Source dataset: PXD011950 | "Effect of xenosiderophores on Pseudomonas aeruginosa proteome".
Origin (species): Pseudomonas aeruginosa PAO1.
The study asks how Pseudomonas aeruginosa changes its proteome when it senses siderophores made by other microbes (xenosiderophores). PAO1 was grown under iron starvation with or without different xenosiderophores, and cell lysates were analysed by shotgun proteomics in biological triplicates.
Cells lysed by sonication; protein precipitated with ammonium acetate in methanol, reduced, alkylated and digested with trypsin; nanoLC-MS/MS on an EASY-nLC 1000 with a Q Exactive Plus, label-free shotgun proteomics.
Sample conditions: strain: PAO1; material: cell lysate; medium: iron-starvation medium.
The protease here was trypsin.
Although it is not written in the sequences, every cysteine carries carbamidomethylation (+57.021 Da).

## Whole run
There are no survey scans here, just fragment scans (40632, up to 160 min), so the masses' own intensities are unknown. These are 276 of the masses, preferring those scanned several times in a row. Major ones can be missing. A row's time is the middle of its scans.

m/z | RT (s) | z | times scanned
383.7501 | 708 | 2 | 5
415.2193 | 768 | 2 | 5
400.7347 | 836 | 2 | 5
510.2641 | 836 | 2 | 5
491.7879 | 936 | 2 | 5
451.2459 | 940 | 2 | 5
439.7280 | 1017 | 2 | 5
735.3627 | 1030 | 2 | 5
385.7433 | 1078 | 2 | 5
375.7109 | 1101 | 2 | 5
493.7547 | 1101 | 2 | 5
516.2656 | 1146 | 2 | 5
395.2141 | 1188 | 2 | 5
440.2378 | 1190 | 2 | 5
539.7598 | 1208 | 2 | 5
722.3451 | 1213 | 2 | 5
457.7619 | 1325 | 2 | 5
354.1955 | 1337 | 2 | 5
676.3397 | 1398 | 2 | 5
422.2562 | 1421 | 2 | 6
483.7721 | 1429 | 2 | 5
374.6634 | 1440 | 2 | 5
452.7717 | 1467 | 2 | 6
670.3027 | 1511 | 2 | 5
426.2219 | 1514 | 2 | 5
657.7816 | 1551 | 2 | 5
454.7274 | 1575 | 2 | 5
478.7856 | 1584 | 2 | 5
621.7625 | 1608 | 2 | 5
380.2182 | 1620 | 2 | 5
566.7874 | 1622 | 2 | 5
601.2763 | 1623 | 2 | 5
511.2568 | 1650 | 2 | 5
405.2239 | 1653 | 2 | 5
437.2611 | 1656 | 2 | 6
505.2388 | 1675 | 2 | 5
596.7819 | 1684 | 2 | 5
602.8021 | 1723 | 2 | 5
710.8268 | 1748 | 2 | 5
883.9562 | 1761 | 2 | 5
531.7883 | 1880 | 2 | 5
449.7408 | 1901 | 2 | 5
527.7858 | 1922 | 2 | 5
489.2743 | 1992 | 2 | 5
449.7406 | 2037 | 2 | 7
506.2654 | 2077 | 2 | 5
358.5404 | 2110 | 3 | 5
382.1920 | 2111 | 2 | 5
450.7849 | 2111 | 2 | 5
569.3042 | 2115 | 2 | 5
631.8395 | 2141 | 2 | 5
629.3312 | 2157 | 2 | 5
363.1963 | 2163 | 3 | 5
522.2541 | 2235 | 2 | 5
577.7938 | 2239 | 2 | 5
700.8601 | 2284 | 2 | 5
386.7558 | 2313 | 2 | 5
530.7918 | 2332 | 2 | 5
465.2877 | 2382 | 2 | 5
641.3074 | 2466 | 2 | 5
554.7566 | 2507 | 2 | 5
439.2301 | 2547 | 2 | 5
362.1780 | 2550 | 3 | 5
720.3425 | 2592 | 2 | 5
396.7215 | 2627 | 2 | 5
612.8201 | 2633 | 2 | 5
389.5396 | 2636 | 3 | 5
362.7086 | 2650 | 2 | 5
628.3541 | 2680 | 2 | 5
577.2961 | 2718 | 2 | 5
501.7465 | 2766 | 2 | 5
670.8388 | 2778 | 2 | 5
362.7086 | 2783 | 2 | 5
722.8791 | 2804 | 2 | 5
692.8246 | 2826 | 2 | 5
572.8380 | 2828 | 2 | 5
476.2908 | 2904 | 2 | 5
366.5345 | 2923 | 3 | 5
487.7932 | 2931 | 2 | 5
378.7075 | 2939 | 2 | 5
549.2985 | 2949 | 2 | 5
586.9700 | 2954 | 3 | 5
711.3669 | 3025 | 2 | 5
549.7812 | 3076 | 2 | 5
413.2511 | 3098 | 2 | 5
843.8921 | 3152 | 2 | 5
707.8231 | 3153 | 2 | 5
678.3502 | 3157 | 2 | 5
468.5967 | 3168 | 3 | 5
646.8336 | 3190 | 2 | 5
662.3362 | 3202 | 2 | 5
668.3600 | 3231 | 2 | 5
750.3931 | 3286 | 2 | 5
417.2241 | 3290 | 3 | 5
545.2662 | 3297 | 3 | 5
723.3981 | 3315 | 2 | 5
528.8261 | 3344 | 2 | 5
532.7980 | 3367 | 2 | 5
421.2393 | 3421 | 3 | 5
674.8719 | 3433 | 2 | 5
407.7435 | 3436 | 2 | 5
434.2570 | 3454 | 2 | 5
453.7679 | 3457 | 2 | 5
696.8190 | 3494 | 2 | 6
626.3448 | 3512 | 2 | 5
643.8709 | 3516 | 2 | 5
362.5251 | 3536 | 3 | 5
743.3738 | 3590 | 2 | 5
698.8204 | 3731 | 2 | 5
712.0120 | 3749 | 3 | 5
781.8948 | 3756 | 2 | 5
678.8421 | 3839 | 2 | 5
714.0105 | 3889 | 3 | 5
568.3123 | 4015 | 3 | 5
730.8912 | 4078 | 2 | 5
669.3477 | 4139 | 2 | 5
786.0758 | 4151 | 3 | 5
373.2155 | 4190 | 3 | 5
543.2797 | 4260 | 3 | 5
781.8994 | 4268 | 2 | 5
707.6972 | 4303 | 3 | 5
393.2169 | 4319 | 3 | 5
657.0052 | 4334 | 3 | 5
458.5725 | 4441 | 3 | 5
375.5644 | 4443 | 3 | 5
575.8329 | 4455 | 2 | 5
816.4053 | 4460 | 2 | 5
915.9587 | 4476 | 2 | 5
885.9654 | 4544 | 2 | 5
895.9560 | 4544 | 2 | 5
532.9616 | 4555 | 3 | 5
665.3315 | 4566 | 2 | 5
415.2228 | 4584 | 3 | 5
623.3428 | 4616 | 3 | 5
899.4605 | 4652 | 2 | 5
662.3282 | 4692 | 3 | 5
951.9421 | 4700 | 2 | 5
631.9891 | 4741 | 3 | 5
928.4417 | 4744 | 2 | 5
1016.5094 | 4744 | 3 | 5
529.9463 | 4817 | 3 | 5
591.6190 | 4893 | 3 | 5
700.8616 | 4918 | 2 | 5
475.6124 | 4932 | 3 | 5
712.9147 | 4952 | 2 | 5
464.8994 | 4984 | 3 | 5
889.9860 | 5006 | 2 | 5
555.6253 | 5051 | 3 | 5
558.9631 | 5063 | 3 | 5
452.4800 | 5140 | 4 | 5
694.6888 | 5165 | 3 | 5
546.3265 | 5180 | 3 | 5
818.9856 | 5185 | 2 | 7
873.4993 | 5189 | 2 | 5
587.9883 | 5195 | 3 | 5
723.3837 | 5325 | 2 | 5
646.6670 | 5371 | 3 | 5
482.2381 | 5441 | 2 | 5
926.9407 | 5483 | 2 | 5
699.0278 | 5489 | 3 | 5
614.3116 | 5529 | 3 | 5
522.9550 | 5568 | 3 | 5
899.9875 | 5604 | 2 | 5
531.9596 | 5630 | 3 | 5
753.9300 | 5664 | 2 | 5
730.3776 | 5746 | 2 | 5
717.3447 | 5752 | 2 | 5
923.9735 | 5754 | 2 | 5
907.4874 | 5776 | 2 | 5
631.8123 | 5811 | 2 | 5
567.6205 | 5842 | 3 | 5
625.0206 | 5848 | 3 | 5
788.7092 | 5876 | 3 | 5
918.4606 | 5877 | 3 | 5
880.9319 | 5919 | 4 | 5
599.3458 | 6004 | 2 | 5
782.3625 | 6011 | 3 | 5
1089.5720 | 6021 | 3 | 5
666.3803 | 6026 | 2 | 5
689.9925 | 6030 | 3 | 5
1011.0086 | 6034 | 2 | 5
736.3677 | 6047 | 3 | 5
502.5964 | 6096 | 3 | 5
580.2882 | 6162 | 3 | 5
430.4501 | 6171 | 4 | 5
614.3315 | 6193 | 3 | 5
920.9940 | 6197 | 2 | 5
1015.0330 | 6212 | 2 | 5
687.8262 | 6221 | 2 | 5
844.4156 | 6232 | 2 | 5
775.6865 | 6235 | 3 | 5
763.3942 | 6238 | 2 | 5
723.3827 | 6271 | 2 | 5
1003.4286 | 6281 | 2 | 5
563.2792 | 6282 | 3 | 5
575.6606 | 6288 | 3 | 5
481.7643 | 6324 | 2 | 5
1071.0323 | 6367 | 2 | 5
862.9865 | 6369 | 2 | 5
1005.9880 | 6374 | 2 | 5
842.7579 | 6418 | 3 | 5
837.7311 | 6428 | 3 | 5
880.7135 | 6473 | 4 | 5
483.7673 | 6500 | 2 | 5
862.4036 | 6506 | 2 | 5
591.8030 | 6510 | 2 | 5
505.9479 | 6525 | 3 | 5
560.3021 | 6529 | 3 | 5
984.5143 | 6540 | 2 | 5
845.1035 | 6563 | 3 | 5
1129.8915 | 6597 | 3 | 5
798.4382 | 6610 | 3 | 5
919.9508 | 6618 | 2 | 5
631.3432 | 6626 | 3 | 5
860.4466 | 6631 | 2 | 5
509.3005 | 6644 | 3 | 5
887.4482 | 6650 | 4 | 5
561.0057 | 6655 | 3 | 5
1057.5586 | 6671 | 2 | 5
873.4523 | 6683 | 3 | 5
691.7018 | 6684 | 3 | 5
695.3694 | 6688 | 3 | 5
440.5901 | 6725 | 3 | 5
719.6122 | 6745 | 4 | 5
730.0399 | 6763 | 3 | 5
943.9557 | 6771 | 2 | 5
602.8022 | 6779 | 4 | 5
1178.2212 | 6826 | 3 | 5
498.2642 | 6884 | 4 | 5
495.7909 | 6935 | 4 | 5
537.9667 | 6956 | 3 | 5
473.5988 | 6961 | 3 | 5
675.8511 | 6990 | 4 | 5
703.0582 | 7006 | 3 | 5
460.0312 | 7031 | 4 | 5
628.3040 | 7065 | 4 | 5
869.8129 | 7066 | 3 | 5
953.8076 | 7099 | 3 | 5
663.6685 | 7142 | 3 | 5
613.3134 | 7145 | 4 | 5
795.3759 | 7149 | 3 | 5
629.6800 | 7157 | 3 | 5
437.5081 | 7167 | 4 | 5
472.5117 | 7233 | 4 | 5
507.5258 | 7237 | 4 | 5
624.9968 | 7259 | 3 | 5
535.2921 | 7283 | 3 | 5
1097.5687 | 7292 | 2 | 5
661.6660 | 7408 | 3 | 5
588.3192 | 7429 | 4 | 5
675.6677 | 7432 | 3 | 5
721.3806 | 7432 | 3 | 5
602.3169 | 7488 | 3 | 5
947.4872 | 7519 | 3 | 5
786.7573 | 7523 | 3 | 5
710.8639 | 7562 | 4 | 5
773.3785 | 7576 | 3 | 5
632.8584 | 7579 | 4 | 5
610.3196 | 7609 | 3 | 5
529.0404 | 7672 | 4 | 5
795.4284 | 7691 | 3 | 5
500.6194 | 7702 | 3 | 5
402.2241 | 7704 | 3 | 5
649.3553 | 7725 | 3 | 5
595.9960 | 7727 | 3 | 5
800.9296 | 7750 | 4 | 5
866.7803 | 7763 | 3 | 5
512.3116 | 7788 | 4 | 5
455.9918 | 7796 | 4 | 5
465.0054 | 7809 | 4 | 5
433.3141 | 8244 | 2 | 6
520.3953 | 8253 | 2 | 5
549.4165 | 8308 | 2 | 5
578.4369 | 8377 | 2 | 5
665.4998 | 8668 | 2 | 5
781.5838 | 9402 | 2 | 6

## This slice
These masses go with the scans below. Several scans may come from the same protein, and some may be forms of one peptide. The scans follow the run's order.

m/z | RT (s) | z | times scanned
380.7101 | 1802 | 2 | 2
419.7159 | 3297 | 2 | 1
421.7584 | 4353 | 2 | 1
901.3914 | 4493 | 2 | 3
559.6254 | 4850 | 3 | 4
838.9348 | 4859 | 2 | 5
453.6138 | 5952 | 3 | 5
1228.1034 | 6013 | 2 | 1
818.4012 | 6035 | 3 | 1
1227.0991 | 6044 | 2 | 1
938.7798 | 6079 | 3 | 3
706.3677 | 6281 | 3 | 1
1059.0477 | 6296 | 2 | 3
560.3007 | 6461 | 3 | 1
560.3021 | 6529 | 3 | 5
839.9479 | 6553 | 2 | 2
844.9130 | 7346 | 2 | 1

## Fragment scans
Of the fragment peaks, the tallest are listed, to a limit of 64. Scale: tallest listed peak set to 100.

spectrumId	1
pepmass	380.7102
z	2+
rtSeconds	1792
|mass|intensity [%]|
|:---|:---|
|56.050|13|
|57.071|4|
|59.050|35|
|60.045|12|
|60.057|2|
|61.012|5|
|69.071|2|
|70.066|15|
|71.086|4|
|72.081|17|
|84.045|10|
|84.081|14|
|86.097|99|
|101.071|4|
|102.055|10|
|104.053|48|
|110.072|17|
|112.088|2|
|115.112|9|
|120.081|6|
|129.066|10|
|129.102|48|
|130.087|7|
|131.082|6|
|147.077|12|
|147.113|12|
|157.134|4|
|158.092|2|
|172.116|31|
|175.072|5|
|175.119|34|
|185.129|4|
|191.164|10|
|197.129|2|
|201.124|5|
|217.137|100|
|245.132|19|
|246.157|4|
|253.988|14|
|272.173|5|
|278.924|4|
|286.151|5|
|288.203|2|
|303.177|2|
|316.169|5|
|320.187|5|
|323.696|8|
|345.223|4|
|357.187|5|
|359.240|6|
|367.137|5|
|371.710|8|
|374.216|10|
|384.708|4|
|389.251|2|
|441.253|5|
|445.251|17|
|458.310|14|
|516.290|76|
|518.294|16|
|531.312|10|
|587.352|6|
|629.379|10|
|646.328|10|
Likeliest peptide: MLAAAQR
Conf.: 99%
From: Probable aminotransferase (PA2531, Q9I0V2)
Identified fragments: 84.045 [imm Q-NH3] | 86.097 [imm L/I] | 101.071 [imm Q] | 104.053 [imm M] | 112.088 [imm R-NH3] | 157.134 [int(LA-CO)] | 158.092 [y1-NH3] | 175.119 [y1] | 185.129 [int(LA)] | 217.137 [a2] | 245.132 [b2] | 286.151 [y2-NH3] | 303.177 [y2] | 316.169 [b3] | 357.187 [y3-NH3] | 371.710 [precursor-H2O++] | 374.216 [y3] | 445.251 [y4] | 516.290 [y5] | 629.379 [y6]

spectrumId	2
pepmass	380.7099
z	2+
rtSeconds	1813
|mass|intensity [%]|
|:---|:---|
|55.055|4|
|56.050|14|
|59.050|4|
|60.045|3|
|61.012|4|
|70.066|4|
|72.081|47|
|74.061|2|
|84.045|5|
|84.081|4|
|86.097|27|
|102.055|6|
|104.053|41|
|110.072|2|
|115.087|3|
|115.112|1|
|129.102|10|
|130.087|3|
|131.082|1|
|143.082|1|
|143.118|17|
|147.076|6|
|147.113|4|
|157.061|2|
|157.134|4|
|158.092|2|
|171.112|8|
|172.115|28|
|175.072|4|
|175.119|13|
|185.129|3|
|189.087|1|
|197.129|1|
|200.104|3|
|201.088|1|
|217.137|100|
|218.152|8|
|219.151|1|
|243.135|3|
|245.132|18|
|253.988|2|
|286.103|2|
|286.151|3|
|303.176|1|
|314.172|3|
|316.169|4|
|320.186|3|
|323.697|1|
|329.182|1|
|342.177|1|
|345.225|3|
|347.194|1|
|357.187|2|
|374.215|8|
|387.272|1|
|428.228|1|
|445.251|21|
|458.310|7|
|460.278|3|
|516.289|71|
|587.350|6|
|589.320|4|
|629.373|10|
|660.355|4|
The same precursor as scan 1 and at about the same time. The peaks in common include that scan's b2, b3, y1, y2, y3, y4, y5 and y6.
Likeliest peptide: MLAAAQR
Conf.: 99%
From: Probable aminotransferase (PA2531, Q9I0V2)
Identified fragments: 84.045 [imm Q-NH3] | 86.097 [imm L/I] | 104.053 [imm M] | 115.087 [int(AA-CO)] | 143.082 [int(AA)] | 157.134 [int(LA-CO)] | 158.092 [y1-NH3] | 175.119 [y1] | 185.129 [int(LA)] | 200.104 [int(AQ)] | 217.137 [a2] | 245.132 [b2] | 286.151 [y2-NH3] | 303.176 [y2] | 316.169 [b3] | 342.177 [int(AAAQ)] | 357.187 [y3-NH3] | 374.215 [y3] | 428.228 [y4-NH3] | 445.251 [y4] | 516.289 [y5] | 629.373 [y6]

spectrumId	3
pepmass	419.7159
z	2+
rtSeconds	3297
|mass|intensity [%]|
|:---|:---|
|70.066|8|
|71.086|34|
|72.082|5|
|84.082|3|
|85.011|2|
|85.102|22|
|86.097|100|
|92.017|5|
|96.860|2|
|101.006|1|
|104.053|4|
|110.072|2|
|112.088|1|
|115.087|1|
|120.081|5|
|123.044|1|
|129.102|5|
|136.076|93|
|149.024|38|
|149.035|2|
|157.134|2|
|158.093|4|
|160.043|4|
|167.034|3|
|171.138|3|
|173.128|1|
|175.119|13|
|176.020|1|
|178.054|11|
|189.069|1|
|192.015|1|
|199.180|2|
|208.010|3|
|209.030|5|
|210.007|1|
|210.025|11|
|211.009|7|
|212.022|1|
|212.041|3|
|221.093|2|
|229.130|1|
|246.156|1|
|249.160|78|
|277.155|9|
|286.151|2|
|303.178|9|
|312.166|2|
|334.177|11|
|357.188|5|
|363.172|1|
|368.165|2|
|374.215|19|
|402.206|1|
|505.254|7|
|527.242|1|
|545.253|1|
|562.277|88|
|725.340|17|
Likeliest peptide: LYGMAGAR
Conf.: 99%
From: Probable aminotransferase (PA2531, Q9I0V2)
Identified fragments: 86.097 [imm L/I] | 104.053 [imm M] | 112.088 [imm R-NH3] | 136.076 [imm Y] | 158.093 [y1-NH3] | 175.119 [y1] | 189.069 [int(GM)] | 221.093 [int(YG)] | 229.130 [y2-NH3] | 246.156 [y2] | 249.160 [a2] | 277.155 [b2] | 286.151 [y3-NH3] | 303.178 [y3] | 334.177 [b3] | 357.188 [y4-NH3] | 363.172 [y7++] | 374.215 [y4] | 505.254 [y5] | 545.253 [y6-NH3] | 562.277 [y6] | 725.340 [y7]

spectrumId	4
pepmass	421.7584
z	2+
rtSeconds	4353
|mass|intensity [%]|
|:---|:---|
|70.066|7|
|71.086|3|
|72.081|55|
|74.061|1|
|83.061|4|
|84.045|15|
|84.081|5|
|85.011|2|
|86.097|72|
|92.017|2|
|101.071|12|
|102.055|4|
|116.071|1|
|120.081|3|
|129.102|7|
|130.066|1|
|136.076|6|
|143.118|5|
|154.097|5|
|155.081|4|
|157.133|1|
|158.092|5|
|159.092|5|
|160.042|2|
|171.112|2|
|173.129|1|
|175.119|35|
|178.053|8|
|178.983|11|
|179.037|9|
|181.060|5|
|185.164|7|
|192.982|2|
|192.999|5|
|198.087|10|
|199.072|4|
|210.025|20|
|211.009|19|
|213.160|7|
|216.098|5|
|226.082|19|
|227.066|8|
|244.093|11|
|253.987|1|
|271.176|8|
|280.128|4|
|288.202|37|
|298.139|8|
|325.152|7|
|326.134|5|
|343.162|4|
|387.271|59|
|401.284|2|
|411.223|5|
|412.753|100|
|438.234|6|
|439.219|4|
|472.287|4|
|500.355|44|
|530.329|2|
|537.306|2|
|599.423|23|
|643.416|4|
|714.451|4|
Likeliest peptide: QDVLVLR
Conf.: 99%
From: Probable aminotransferase (PA2531, Q9I0V2)
Identified fragments: 72.081 [imm V] | 84.045 [imm Q-NH3] | 86.097 [imm L/I] | 101.071 [a1] | 158.092 [y1-NH3] | 175.119 [y1] | 185.164 [int(VL-CO)] | 213.160 [int(VL)] | 216.098 [a2] | 226.082 [b2-H2O] | 227.066 [b2-NH3] | 244.093 [b2] | 271.176 [y2-NH3] | 288.202 [y2] | 325.152 [b3-H2O] | 326.134 [b3-NH3] | 343.162 [b3] | 387.271 [y3] | 412.753 [precursor-H2O++] | 438.234 [b4-H2O] | 439.219 [b4-NH3] | 500.355 [y4] | 537.306 [b5-H2O] | 599.423 [y5] | 714.451 [y6]

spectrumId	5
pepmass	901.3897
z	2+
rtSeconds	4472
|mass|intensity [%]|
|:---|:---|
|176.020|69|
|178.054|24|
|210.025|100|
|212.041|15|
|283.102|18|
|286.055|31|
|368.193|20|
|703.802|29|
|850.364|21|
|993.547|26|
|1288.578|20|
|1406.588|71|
Likeliest peptide: [Gln->pyro-Glu]-QNGIPAECVHAYCGSR
Conf.: 60%
From: Probable aminotransferase (PA2531, Q9I0V2), if the peptide is right
Identified fragments: 283.102 [b3] | 703.802 [y12++] | 850.364 [y7] | 1406.588 [y12]

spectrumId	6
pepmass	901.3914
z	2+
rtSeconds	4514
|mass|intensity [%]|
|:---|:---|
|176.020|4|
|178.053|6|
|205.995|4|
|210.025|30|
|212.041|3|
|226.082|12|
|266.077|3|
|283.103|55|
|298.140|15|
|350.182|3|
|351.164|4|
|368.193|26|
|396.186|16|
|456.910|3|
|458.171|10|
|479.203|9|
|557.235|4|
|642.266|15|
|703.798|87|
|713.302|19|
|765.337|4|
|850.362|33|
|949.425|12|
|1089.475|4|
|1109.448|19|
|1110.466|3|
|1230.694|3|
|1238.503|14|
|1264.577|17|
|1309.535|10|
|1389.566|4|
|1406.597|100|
Likeliest peptide: [Gln->pyro-Glu]-QNGIPAECVHAYCGSR
Conf.: 99%
From: Probable aminotransferase (PA2531, Q9I0V2)
Identified fragments: 226.082 [b2] | 266.077 [b3-NH3] | 283.103 [b3] | 298.140 [int(PAE)] | 368.193 [a4] | 396.186 [b4] | 458.171 [int(PAEC)] | 479.203 [y4] | 557.235 [int(PAECV)] | 642.266 [y5] | 703.798 [y12++] | 713.302 [y6] | 850.362 [y7] | 949.425 [y8] | 1089.475 [b10] | 1109.448 [y9] | 1238.503 [y10] | 1309.535 [y11] | 1389.566 [y12-NH3] | 1406.597 [y12]

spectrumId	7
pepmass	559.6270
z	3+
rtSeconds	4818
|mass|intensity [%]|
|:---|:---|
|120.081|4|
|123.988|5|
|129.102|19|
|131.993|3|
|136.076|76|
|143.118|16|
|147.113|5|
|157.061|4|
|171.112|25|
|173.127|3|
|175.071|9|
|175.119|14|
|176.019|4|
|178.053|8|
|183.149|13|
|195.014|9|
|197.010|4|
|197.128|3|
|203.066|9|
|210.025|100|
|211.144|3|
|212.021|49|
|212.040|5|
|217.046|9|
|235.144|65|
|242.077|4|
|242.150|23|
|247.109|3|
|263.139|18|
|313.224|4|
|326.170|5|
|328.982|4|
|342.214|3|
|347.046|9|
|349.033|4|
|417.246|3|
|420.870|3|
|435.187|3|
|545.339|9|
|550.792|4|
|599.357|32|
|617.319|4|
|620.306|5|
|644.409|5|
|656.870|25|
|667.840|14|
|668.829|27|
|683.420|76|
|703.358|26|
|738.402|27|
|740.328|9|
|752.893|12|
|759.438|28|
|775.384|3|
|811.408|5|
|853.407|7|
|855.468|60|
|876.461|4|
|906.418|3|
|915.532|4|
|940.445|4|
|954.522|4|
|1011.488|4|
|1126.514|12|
Likeliest peptide: VAAVPLDAEAAHDIER
Conf.: 90%
From: Probable aminotransferase (PA2531, Q9I0V2)
Identified fragments: 143.118 [a2] | 171.112 [b2] | 175.119 [y1] | 242.150 [b3] | 417.246 [y3] | 620.306 [y11++] | 668.829 [y12++] | 811.408 [y7] | 940.445 [y8] | 1011.488 [y9] | 1126.514 [y10]

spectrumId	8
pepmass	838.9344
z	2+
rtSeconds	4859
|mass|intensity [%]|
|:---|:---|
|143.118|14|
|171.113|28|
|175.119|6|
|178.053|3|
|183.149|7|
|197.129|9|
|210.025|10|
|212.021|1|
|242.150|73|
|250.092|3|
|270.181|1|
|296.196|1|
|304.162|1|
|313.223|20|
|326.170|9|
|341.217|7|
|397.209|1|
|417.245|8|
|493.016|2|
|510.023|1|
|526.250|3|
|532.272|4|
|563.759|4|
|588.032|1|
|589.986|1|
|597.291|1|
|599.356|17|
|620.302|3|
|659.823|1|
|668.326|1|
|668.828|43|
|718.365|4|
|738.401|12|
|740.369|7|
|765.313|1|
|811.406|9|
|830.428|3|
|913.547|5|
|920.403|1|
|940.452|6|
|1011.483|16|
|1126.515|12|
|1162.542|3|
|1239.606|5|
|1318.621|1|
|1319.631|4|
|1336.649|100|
The same neutral mass as scan 7, at another charge. Recurring here: that scan's y1, y3, y7, y8, y9, y10, y11++ and y12++.
Likeliest peptide: VAAVPLDAEAAHDIER
Conf.: 99%
From: Probable aminotransferase (PA2531, Q9I0V2)
Identified fragments: 143.118 [a2] | 171.113 [b2] | 175.119 [y1] | 197.129 [int(VP)] | 242.150 [b3] | 304.162 [y2] | 313.223 [a4] | 326.170 [int(PLD)] | 341.217 [b4] | 397.209 [int(PLDA)] | 417.245 [y3] | 526.250 [int(PLDAE)] | 532.272 [y4] | 563.759 [y10++] | 597.291 [int(PLDAEA)] | 620.302 [y11++] | 659.823 [y12-H2O++] | 668.828 [y12++] | 718.365 [y13++] | 740.369 [y6] | 811.406 [y7] | 830.428 [precursor-NH3++] | 940.452 [y8] | 1011.483 [y9] | 1126.515 [y10] | 1239.606 [y11] | 1319.631 [y12-NH3] | 1336.649 [y12]

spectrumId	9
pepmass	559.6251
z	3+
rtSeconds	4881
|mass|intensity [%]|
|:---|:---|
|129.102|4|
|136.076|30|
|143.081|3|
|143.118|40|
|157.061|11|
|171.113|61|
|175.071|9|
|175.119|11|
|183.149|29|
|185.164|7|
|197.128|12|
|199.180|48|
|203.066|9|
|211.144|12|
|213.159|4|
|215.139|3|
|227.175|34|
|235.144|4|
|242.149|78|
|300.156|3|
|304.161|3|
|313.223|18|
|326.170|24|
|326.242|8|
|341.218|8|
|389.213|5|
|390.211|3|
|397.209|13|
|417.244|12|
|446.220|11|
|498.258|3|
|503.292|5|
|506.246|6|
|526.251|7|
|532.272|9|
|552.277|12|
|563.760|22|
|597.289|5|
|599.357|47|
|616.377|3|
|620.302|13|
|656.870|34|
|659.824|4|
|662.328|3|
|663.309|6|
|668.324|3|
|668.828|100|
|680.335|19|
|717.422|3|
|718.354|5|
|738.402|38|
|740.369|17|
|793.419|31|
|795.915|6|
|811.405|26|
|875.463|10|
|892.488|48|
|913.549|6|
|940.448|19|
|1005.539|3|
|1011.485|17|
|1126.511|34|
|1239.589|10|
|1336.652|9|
The same neutral mass as scan 8, in a different charge state and at about the same time. Shared peaks include scan 8's y8, y9, y10, y10++, y11, y11++, y12 and y12++.
Likeliest peptide: VAAVPLDAEAAHDIER
Conf.: 99%
From: Probable aminotransferase (PA2531, Q9I0V2)
Identified fragments: 143.081 [int(AA)] | 143.118 [a2] | 171.113 [b2] | 175.119 [y1] | 183.149 [int(PL-CO)] | 197.128 [int(VP)] | 211.144 [int(PL)] | 242.149 [b3] | 300.156 [int(LDA)] | 304.161 [y2] | 313.223 [a4] | 326.170 [int(PLD)] | 341.218 [b4] | 397.209 [int(PLDA)] | 417.244 [y3] | 506.246 [y9++] | 526.251 [int(PLDAE)] | 532.272 [y4] | 563.760 [y10++] | 597.289 [int(PLDAEA)] | 620.302 [y11++] | 659.824 [y12-H2O++] | 668.828 [y12++] | 740.369 [y6] | 811.405 [y7] | 940.448 [y8] | 1011.485 [y9] | 1126.511 [y10] | 1239.589 [y11] | 1336.652 [y12]
Probable second peptide in the scan: SDYDGARPVTLLQSR [z=3] - 203.066 [b2] | 390.211 [y3] | 503.292 [y4] | 616.377 [y5] | 717.422 [y6] | 913.549 [y8]

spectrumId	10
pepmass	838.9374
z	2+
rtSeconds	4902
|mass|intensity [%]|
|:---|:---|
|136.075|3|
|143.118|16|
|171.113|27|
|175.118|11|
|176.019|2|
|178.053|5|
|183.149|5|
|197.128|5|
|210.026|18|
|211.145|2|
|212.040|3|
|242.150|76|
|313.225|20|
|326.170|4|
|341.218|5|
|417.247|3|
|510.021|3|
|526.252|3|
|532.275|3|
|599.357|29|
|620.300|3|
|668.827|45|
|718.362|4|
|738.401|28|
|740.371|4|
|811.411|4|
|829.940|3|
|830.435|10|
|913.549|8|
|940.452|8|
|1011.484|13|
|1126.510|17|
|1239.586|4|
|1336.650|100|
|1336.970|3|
Same neutral mass as scan 7, at another charge. The peaks in common include that scan's y1, y3, y7, y8, y9, y10, y11++ and y12++.
Likeliest peptide: VAAVPLDAEAAHDIER
Conf.: 99%
From: Probable aminotransferase (PA2531, Q9I0V2)
Identified fragments: 143.118 [a2] | 171.113 [b2] | 175.118 [y1] | 183.149 [int(PL-CO)] | 197.128 [int(VP)] | 211.145 [int(PL)] | 242.150 [b3] | 313.225 [a4] | 326.170 [int(PLD)] | 341.218 [b4] | 417.247 [y3] | 526.252 [int(PLDAE)] | 532.275 [y4] | 620.300 [y11++] | 668.827 [y12++] | 718.362 [y13++] | 740.371 [y6] | 811.411 [y7] | 940.452 [y8] | 1011.484 [y9] | 1126.510 [y10] | 1239.586 [y11] | 1336.650 [y12]

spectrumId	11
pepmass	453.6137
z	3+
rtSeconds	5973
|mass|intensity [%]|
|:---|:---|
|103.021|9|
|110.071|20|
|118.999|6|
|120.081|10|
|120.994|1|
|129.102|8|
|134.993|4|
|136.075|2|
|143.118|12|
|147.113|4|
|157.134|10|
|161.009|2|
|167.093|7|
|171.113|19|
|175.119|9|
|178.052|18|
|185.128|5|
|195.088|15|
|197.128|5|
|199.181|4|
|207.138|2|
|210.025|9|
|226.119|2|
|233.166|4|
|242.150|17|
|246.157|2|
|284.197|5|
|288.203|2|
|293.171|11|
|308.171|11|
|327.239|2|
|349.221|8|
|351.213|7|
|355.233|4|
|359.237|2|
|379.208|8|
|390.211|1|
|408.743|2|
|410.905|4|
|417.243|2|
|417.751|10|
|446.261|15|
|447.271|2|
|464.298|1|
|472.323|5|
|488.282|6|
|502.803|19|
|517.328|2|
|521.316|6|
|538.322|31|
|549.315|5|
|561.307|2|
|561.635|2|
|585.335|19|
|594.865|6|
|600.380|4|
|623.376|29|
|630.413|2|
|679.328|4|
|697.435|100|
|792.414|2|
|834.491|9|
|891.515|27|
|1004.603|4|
Likeliest peptide: LGLAIGHPQLLAR
Conf.: 99%
From: Probable aminotransferase (PA2531, Q9I0V2)
Identified fragments: 110.071 [imm H] | 143.118 [a2] | 157.134 [int(LA-CO)] | 167.093 [int(GH-CO)] | 171.113 [b2] | 175.119 [y1] | 185.128 [int(LA)] | 195.088 [int(GH)] | 226.119 [int(PQ)] | 242.150 [int(QL)] | 246.157 [y2] | 284.197 [b3] | 308.171 [int(IGH)] | 327.239 [a4] | 349.221 [y6++] | 355.233 [b4] | 359.237 [y3] | 379.208 [int(AIGH)] | 417.751 [y7++] | 446.261 [y8++] | 472.323 [y4] | 502.803 [y9++] | 538.322 [y10++] | 594.865 [y11++] | 600.380 [y5] | 623.376 [y12++] | 697.435 [y6] | 834.491 [y7] | 891.515 [y8] | 1004.603 [y9]

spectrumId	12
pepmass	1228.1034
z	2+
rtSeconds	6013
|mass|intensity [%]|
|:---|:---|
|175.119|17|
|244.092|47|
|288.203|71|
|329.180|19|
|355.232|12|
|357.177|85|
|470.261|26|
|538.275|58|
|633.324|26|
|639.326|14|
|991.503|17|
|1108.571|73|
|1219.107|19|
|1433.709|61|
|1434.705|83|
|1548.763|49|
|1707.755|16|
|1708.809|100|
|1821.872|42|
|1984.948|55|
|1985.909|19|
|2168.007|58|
Likeliest peptide: DAGLIYICNPNNPTGTLTPHER at M+2
Conf.: 60%
Could also be: DAGLIYICN[Deamidated]PNNPTGTLTPHER at M+1, probability 15%; DAGLIYICNPNN[Deamidated]PTGTLTPHER at M+1, probability 10%
Either deamidation, or the instrument picked a heavier isotope.
From: Probable aminotransferase (PA2531, Q9I0V2)
Identified fragments for the leading candidate: 175.119 [y1] | 244.092 [b3] | 329.180 [a4] | 355.232 [int(AGLI)] | 357.177 [b4] | 470.261 [b5] | 538.275 [y4] | 633.324 [b6] | 639.326 [y5] | 1108.571 [y10] | 1433.709 [y13] | 1434.705 [y13 iso1]

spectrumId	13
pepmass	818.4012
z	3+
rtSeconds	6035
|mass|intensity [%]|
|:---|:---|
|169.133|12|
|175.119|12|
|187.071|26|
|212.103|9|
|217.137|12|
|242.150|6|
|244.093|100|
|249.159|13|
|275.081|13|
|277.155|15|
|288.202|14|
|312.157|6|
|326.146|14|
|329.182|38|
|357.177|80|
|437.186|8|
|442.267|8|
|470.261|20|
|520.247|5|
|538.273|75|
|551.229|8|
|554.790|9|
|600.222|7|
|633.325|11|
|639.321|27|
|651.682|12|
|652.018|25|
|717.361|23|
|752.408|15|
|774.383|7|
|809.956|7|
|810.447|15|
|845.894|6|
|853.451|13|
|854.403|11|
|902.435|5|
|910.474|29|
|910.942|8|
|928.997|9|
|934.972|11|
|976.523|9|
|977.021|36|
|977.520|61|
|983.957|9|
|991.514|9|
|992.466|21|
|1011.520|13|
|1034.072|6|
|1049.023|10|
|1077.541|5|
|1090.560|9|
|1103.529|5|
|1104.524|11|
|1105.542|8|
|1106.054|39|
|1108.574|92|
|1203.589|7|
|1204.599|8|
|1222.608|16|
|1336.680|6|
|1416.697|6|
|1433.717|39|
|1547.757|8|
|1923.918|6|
Likeliest peptide: DAGLIYICNPNNPTGTLTPHER
Conf.: 99%
From: Probable aminotransferase (PA2531, Q9I0V2)
Identified fragments: 175.119 [y1] | 187.071 [b2] | 212.103 [int(NP)] | 242.150 [int(AGL)] | 244.093 [b3] | 249.159 [int(IY-CO)] | 275.081 [int(CN)] | 277.155 [int(IY)] | 326.146 [int(NPN)] | 329.182 [a4] | 357.177 [b4] | 437.186 [int(YIC)] | 442.267 [a5] | 470.261 [b5] | 538.273 [y4] | 551.229 [int(YICN)] | 554.790 [y10++] | 633.325 [b6] | 639.321 [y5] | 717.361 [y13++] | 752.408 [y6] | 774.383 [y14++] | 853.451 [y7] | 854.403 [y15++] | 910.474 [y8] | 910.942 [y16++] | 983.957 [y17-NH3++] | 992.466 [y17++] | 1011.520 [y9] | 1090.560 [y10-H2O] | 1108.574 [y10] | 1204.599 [y11-H2O] | 1222.608 [y11] | 1416.697 [y13-NH3] | 1433.717 [y13] | 1547.757 [y14]

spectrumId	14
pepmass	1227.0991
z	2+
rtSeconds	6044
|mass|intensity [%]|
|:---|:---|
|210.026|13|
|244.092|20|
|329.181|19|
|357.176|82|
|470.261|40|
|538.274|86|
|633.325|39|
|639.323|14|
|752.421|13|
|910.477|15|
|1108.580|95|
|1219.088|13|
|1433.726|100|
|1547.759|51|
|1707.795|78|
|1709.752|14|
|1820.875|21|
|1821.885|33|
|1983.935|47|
The same neutral mass as scan 13, in a different charge state and at about the same time. The peaks in common include that scan's b5, b6, y4, y5, y8, y10, y13 and y14.
Likeliest peptide: DAGLIYICNPNNPTGTLTPHER
Conf.: 99%
From: Probable aminotransferase (PA2531, Q9I0V2)
Identified fragments: 244.092 [b3] | 329.181 [a4] | 357.176 [b4] | 470.261 [b5] | 538.274 [y4] | 633.325 [b6] | 639.323 [y5] | 910.477 [y8] | 1108.580 [y10] | 1433.726 [y13] | 1547.759 [y14] | 1707.795 [y15] | 1820.875 [y16] | 1821.885 [y16 iso1] | 1983.935 [y17]

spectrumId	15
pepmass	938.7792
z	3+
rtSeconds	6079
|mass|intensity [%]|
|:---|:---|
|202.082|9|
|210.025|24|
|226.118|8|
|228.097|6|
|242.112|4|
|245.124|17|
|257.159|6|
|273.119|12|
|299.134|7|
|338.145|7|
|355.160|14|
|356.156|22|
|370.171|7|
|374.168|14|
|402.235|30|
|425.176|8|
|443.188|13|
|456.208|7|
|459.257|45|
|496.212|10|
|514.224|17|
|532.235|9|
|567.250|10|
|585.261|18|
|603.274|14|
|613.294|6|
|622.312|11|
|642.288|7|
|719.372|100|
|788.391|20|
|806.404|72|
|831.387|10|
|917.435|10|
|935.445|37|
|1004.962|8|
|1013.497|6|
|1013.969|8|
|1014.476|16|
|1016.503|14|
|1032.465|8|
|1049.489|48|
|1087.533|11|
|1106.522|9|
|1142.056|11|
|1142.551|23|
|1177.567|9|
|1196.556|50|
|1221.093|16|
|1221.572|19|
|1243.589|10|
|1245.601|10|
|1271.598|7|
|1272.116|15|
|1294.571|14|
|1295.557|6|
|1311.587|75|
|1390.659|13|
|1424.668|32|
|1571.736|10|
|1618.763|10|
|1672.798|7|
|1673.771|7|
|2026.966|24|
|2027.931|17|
Likeliest peptide: GSGATSAAGKPQETFLDFNESPYGPSAK
Conf.: 99%
From: Probable aminotransferase (PA2531, Q9I0V2)
Identified fragments: 202.082 [b3] | 226.118 [int(PQ)] | 242.112 [int(GPS)] | 245.124 [a4] | 257.159 [int(AGK)] | 273.119 [b4] | 355.160 [int(PQE)] | 356.156 [b5-H2O] | 374.168 [b5] | 402.235 [y4] | 443.188 [b6-H2O] | 456.208 [int(PQET)] | 459.257 [y5] | 514.224 [b7-H2O] | 532.235 [b7] | 585.261 [b8-H2O] | 603.274 [b8] | 613.294 [b14-H2O++] | 622.312 [y6] | 642.288 [b9-H2O] | 719.372 [y7] | 788.391 [b10] | 806.404 [y8] | 917.435 [y9-H2O] | 935.445 [y9] | 1004.962 [b20++] | 1013.497 [b12] | 1013.969 [y18++] | 1014.476 [y18++ iso1] | 1032.465 [y10-NH3] | 1049.489 [y10] | 1106.522 [y20++] | 1142.056 [y21++] | 1142.551 [b13] | 1177.567 [y22++] | 1196.556 [y11] | 1221.093 [y23++] | 1243.589 [b14] | 1271.598 [y24++] | 1294.571 [y12-NH3] | 1311.587 [y12] | 1390.659 [b15] | 1424.668 [y13] | 1571.736 [y14] | 1618.763 [b17] | 1672.798 [y15]

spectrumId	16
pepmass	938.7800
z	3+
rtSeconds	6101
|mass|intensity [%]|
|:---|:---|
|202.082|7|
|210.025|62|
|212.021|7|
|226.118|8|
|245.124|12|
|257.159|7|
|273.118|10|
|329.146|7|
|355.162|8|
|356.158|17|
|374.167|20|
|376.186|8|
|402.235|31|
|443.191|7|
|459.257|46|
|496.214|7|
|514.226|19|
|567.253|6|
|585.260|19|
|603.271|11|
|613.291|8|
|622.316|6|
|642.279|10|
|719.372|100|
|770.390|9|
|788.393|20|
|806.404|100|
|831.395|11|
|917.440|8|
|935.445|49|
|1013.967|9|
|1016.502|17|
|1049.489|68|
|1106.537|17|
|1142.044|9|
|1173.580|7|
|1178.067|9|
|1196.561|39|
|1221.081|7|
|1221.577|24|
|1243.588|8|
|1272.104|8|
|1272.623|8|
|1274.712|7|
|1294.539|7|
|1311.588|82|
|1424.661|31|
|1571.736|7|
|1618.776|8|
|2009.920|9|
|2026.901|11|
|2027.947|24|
Same precursor as scan 15 and at about the same time. The peaks in common include that scan's y11, y12, y13, y14, y18++, y20++, y21++ and y23++.
Likeliest peptide: GSGATSAAGKPQETFLDFNESPYGPSAK
Conf.: 99%
From: Probable aminotransferase (PA2531, Q9I0V2)
Identified fragments: 202.082 [b3] | 226.118 [int(PQ)] | 245.124 [a4] | 257.159 [int(AGK)] | 273.118 [b4] | 355.162 [int(PQE)] | 356.158 [b5-H2O] | 374.167 [b5] | 376.186 [int(FLD)] | 402.235 [y4] | 443.191 [b6-H2O] | 459.257 [y5] | 514.226 [b7-H2O] | 585.260 [b8-H2O] | 603.271 [b8] | 613.291 [b14-H2O++] | 622.316 [y6] | 642.279 [b9-H2O] | 719.372 [y7] | 770.390 [b10-H2O] | 788.393 [b10] | 806.404 [y8] | 917.440 [y9-H2O] | 935.445 [y9] | 1013.967 [y18++] | 1049.489 [y10] | 1106.537 [y20++] | 1142.044 [y21++] | 1196.561 [y11] | 1221.081 [y23++] | 1243.588 [b14] | 1294.539 [y12-NH3] | 1311.588 [y12] | 1424.661 [y13] | 1571.736 [y14] | 1618.776 [b17] | 2009.920 [y18-NH3]

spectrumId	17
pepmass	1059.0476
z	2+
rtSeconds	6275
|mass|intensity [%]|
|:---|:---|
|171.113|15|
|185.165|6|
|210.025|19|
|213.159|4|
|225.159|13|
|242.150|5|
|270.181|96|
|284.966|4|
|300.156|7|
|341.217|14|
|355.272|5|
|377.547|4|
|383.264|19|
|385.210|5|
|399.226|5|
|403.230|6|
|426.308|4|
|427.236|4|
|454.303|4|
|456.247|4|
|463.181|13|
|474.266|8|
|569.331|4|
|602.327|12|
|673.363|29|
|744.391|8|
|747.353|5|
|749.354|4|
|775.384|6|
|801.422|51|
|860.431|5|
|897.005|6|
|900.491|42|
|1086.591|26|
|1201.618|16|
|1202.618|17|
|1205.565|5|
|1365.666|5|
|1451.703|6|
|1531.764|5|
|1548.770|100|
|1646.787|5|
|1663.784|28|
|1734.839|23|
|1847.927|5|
Likeliest peptide: GLVIADPSYDSVVGAAQAQGAK
Conf.: 99%
From: Probable aminotransferase (PA2531, Q9I0V2)
Identified fragments: 171.113 [b2] | 185.165 [int(LV-CO)] | 213.159 [int(LV)] | 270.181 [b3] | 300.156 [int(IAD)] | 355.272 [a4] | 383.264 [b4] | 399.226 [int(VIAD)] | 403.230 [y4] | 426.308 [a5] | 454.303 [b5] | 463.181 [int(DPSY)] | 474.266 [y5] | 569.331 [b6] | 602.327 [y6] | 673.363 [y7] | 744.391 [y8] | 801.422 [y9] | 900.491 [y10] | 1086.591 [y12] | 1201.618 [y13] | 1202.618 [y13 iso1] | 1451.703 [y15] | 1548.770 [y16] | 1646.787 [y17-NH3] | 1663.784 [y17] | 1734.839 [y18] | 1847.927 [y19]

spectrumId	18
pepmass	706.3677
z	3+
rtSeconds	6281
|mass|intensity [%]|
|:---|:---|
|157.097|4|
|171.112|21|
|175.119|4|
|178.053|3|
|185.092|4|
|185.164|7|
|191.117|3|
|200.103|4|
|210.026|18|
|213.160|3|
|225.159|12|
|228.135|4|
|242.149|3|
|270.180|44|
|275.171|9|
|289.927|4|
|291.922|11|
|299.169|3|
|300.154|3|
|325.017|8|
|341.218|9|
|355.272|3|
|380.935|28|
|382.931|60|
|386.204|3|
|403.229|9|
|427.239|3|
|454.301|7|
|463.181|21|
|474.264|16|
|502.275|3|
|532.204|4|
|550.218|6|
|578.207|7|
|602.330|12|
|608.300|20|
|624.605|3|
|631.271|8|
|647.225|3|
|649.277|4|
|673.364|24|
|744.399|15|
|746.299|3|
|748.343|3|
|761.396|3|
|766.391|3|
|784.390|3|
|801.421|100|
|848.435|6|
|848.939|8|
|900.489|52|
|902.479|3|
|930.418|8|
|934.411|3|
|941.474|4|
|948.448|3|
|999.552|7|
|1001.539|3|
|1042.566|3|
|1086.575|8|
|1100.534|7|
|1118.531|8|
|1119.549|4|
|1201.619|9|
The same neutral mass as scan 17, in a different charge state and at about the same time. Shared peaks include that scan's y5, y6, y7, y8, y9, y10, y12 and y13.
Likeliest peptide: GLVIADPSYDSVVGAAQAQGAK
Conf.: 98%
From: Probable aminotransferase (PA2531, Q9I0V2)
Identified fragments: 157.097 [int(VG)] | 171.112 [b2] | 185.092 [int(PS)] | 185.164 [int(LV-CO)] | 200.103 [int(AQ)] | 213.160 [int(LV)] | 228.135 [int(VGA)] | 270.180 [b3] | 275.171 [y3] | 299.169 [int(VGAA)] | 300.154 [int(IAD)] | 386.204 [y4-NH3] | 403.229 [y4] | 454.301 [b5] | 463.181 [int(DPSY)] | 474.264 [y5] | 602.330 [y6] | 673.364 [y7] | 744.399 [y8] | 784.390 [y9-NH3] | 801.421 [y9] | 900.489 [y10] | 999.552 [y11] | 1086.575 [y12] | 1100.534 [b11-H2O] | 1118.531 [b11] | 1201.619 [y13]

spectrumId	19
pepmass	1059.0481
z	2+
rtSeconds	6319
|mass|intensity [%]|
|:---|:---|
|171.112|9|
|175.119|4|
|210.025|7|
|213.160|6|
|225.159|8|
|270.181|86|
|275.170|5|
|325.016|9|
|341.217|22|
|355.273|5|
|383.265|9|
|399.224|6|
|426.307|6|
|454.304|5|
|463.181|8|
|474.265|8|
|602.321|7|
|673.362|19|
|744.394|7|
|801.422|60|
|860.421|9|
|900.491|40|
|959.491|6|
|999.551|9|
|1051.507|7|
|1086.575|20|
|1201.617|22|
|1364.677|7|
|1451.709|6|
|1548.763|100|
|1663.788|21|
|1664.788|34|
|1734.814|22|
The same neutral mass as scan 18, in a different charge state. Shared peaks include scan 18's y6, y7, y8, y9, y10, y11, y12 and y13.
Likeliest peptide: GLVIADPSYDSVVGAAQAQGAK
Conf.: 99%
From: Probable aminotransferase (PA2531, Q9I0V2)
Identified fragments: 171.112 [b2] | 213.160 [int(LV)] | 270.181 [b3] | 275.170 [y3] | 383.265 [b4] | 399.224 [int(VIAD)] | 426.307 [a5] | 454.304 [b5] | 463.181 [int(DPSY)] | 474.265 [y5] | 602.321 [y6] | 673.362 [y7] | 744.394 [y8] | 801.422 [y9] | 900.491 [y10] | 999.551 [y11] | 1086.575 [y12] | 1201.617 [y13] | 1364.677 [y14] | 1451.709 [y15] | 1548.763 [y16] | 1663.788 [y17] | 1664.788 [y17 iso1] | 1734.814 [y18]

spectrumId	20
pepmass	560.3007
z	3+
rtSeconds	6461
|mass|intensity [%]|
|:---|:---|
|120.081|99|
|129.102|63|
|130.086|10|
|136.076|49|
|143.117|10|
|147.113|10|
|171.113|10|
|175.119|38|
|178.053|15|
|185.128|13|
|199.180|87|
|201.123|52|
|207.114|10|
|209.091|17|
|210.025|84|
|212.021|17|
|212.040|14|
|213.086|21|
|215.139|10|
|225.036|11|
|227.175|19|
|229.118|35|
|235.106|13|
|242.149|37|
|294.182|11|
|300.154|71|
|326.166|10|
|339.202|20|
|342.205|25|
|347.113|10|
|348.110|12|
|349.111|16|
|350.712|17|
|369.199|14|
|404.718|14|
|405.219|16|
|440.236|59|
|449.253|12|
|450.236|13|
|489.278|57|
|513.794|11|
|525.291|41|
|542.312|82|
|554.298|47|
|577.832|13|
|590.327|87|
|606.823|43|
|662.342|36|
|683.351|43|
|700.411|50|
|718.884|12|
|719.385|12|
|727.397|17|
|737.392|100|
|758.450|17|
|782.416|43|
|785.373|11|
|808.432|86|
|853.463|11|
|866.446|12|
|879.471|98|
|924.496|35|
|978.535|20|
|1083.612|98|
Likeliest peptide: QPLQYAVAAFTGKER
Conf.: 99%
From: Probable aminotransferase (PA2531, Q9I0V2)
Identified fragments: 120.081 [imm F] | 136.076 [imm Y] | 143.117 [int(AV-CO)] | 171.113 [int(AV)] | 175.119 [y1] | 207.114 [int(YA-CO)] | 209.091 [b2-NH3] | 235.106 [int(YA)] | 242.149 [int(LQ)] | 339.202 [b3] | 369.199 [y6++] | 404.718 [y7++] | 440.236 [y8++] | 449.253 [b4-H2O] | 450.236 [b4-NH3] | 489.278 [y4] | 525.291 [y10++] | 554.298 [precursor-H2O+++] | 590.327 [y5] | 606.823 [y11++] | 662.342 [y12-NH3++] | 683.351 [b6-H2O] | 718.884 [y13-NH3++] | 719.385 [y6-H2O] | 727.397 [y13++] | 737.392 [y6] | 782.416 [b7-H2O] | 808.432 [y7] | 853.463 [b8-H2O] | 879.471 [y8] | 924.496 [b9-H2O] | 978.535 [y9]

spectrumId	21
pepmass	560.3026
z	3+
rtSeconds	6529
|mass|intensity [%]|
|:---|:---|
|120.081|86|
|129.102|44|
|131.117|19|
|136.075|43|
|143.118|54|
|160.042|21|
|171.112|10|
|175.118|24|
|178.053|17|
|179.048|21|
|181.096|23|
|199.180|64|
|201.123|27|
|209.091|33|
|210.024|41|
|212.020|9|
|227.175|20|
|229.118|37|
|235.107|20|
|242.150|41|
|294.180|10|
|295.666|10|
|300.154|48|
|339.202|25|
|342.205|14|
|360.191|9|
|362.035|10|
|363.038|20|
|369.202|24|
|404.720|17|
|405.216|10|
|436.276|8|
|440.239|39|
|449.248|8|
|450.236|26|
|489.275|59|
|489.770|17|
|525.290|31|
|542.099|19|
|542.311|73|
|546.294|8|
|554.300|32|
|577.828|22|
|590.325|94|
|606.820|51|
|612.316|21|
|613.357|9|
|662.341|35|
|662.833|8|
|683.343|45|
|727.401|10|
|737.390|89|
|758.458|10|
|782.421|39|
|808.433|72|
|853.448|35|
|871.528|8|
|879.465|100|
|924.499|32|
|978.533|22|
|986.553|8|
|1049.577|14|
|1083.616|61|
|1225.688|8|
The same precursor as scan 20. The peaks in common include that scan's y7, y7++, y8, y8++, y9, y10++, y11++ and y13++.
Likeliest peptide: QPLQYAVAAFTGKER
Conf.: 99%
From: Probable aminotransferase (PA2531, Q9I0V2)
Identified fragments: 120.081 [imm F] | 136.075 [imm Y] | 143.118 [int(AV-CO)] | 171.112 [int(AV)] | 175.118 [y1] | 209.091 [b2-NH3] | 235.107 [int(YA)] | 242.150 [int(LQ)] | 295.666 [y5++] | 339.202 [b3] | 360.191 [y6-H2O++] | 369.202 [y6++] | 404.720 [y7++] | 440.239 [y8++] | 449.248 [b4-H2O] | 450.236 [b4-NH3] | 489.275 [y4] | 489.770 [y9++] | 525.290 [y10++] | 554.300 [precursor-H2O+++] | 590.325 [y5] | 606.820 [y11++] | 612.316 [b5-H2O] | 662.341 [y12-NH3++] | 683.343 [b6-H2O] | 727.401 [y13++] | 737.390 [y6] | 782.421 [b7-H2O] | 808.433 [y7] | 853.448 [b8-H2O] | 879.465 [y8] | 924.499 [b9-H2O] | 978.533 [y9] | 1049.577 [y10]

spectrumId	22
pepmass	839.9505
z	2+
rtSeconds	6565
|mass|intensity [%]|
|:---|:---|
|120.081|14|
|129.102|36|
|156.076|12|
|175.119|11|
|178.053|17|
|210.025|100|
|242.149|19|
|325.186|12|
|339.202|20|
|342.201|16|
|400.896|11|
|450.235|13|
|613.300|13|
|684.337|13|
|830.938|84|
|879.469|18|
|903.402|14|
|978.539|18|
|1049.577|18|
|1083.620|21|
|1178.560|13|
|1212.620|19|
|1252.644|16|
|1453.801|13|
The same neutral mass as scan 21, in a different charge state. Recurring here: that scan's b3, y1, y8, y9 and y10.
Likeliest peptide: QPLQYAVAAFTGKER
Conf.: 99%
From: Probable aminotransferase (PA2531, Q9I0V2)
Identified fragments: 120.081 [imm F] | 175.119 [y1] | 242.149 [int(LQ)] | 339.202 [b3] | 450.235 [b4-NH3] | 613.300 [b5-NH3] | 684.337 [b6-NH3] | 830.938 [precursor-H2O++] | 879.469 [y8] | 978.539 [y9] | 1049.577 [y10] | 1212.620 [y11] | 1453.801 [y13]

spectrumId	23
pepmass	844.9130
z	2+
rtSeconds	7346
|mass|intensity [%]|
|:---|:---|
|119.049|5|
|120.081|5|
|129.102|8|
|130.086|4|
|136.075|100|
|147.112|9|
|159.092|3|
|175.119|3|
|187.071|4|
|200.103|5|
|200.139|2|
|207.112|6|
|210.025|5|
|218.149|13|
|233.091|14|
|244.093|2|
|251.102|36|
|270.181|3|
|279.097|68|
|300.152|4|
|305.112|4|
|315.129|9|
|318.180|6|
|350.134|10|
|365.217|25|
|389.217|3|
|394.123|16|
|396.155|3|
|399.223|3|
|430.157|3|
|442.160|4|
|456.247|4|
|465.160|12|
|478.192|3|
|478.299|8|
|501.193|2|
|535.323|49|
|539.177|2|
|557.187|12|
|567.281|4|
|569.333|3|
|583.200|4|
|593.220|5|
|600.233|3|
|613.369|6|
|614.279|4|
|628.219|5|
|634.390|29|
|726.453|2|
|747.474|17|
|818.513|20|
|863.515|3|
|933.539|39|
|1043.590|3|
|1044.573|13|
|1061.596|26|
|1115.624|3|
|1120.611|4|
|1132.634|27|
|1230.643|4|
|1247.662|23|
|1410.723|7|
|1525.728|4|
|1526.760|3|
Likeliest peptide: YDYDAQDALVGLFAK
Conf.: 99%
From: Probable aminotransferase (PA2531, Q9I0V2)
Identified fragments: 120.081 [imm F] | 129.102 [y1-H2O] | 130.086 [y1-NH3] | 136.075 [imm Y] | 147.112 [y1] | 187.071 [int(DA)] | 200.103 [int(AQ)] | 200.139 [y2-H2O] | 218.149 [y2] | 244.093 [int(QD)] | 251.102 [a2] | 270.181 [int(LVG)] | 279.097 [b2] | 300.152 [int(DAL)] | 315.129 [int(DAQ)] | 318.180 [int(GLF)] | 350.134 [int(YDA)] | 365.217 [y3] | 389.217 [int(GLFA)] | 394.123 [int(DYD)] | 399.223 [int(DALV)] | 430.157 [int(DAQD)] | 442.160 [b3] | 465.160 [int(DYDA)] | 478.192 [int(YDAQ)] | 478.299 [y4] | 535.323 [y5] | 539.177 [b4-H2O] | 557.187 [b4] | 628.219 [b5] | 634.390 [y6] | 747.474 [y7] | 818.513 [y8] | 933.539 [y9] | 1043.590 [y10-H2O] | 1044.573 [y10-NH3] | 1061.596 [y10] | 1132.634 [y11] | 1230.643 [y12-NH3] | 1247.662 [y12] | 1410.723 [y13]

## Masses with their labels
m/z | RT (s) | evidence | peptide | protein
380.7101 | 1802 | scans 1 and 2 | MLAAAQR | Probable aminotransferase (Q9I0V2)
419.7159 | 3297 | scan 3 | LYGMAGAR | Probable aminotransferase (Q9I0V2)
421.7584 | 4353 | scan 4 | QDVLVLR | Probable aminotransferase (Q9I0V2)
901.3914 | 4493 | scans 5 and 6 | [Gln->pyro-Glu]-QNGIPAECVHAYCGSR | Probable aminotransferase (Q9I0V2)
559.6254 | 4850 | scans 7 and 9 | VAAVPLDAEAAHDIER | Probable aminotransferase (Q9I0V2)
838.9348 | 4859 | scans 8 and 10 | VAAVPLDAEAAHDIER | Probable aminotransferase (Q9I0V2)
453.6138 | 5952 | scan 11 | LGLAIGHPQLLAR | Probable aminotransferase (Q9I0V2)
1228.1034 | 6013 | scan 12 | DAGLIYICNPNNPTGTLTPHER at M+2 (uncertain) | Probable aminotransferase (Q9I0V2)
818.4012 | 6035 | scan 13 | DAGLIYICNPNNPTGTLTPHER | Probable aminotransferase (Q9I0V2)
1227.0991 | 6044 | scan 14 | DAGLIYICNPNNPTGTLTPHER | Probable aminotransferase (Q9I0V2)
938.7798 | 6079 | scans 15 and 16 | GSGATSAAGKPQETFLDFNESPYGPSAK | Probable aminotransferase (Q9I0V2)
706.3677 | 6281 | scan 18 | GLVIADPSYDSVVGAAQAQGAK | Probable aminotransferase (Q9I0V2)
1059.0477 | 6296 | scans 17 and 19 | GLVIADPSYDSVVGAAQAQGAK | Probable aminotransferase (Q9I0V2)
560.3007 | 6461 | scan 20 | QPLQYAVAAFTGKER | Probable aminotransferase (Q9I0V2)
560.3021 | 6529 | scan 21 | QPLQYAVAAFTGKER | Probable aminotransferase (Q9I0V2)
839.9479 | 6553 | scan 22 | QPLQYAVAAFTGKER | Probable aminotransferase (Q9I0V2)
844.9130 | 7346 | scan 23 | YDYDAQDALVGLFAK | Probable aminotransferase (Q9I0V2)

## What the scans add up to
- Scans 1, 2, 3, 4, 6, 7, 8, 9, 10, 11, 12, 13, 14, 15, 16, 17, 18, 19, 20, 21, 22 and 23: 11 peptides of Probable aminotransferase (PA2531, Q9I0V2). These scans cover residues 29-56, 71-183, 220-226 and 231-251 of its 374 residues. Scan 5 may belong here too.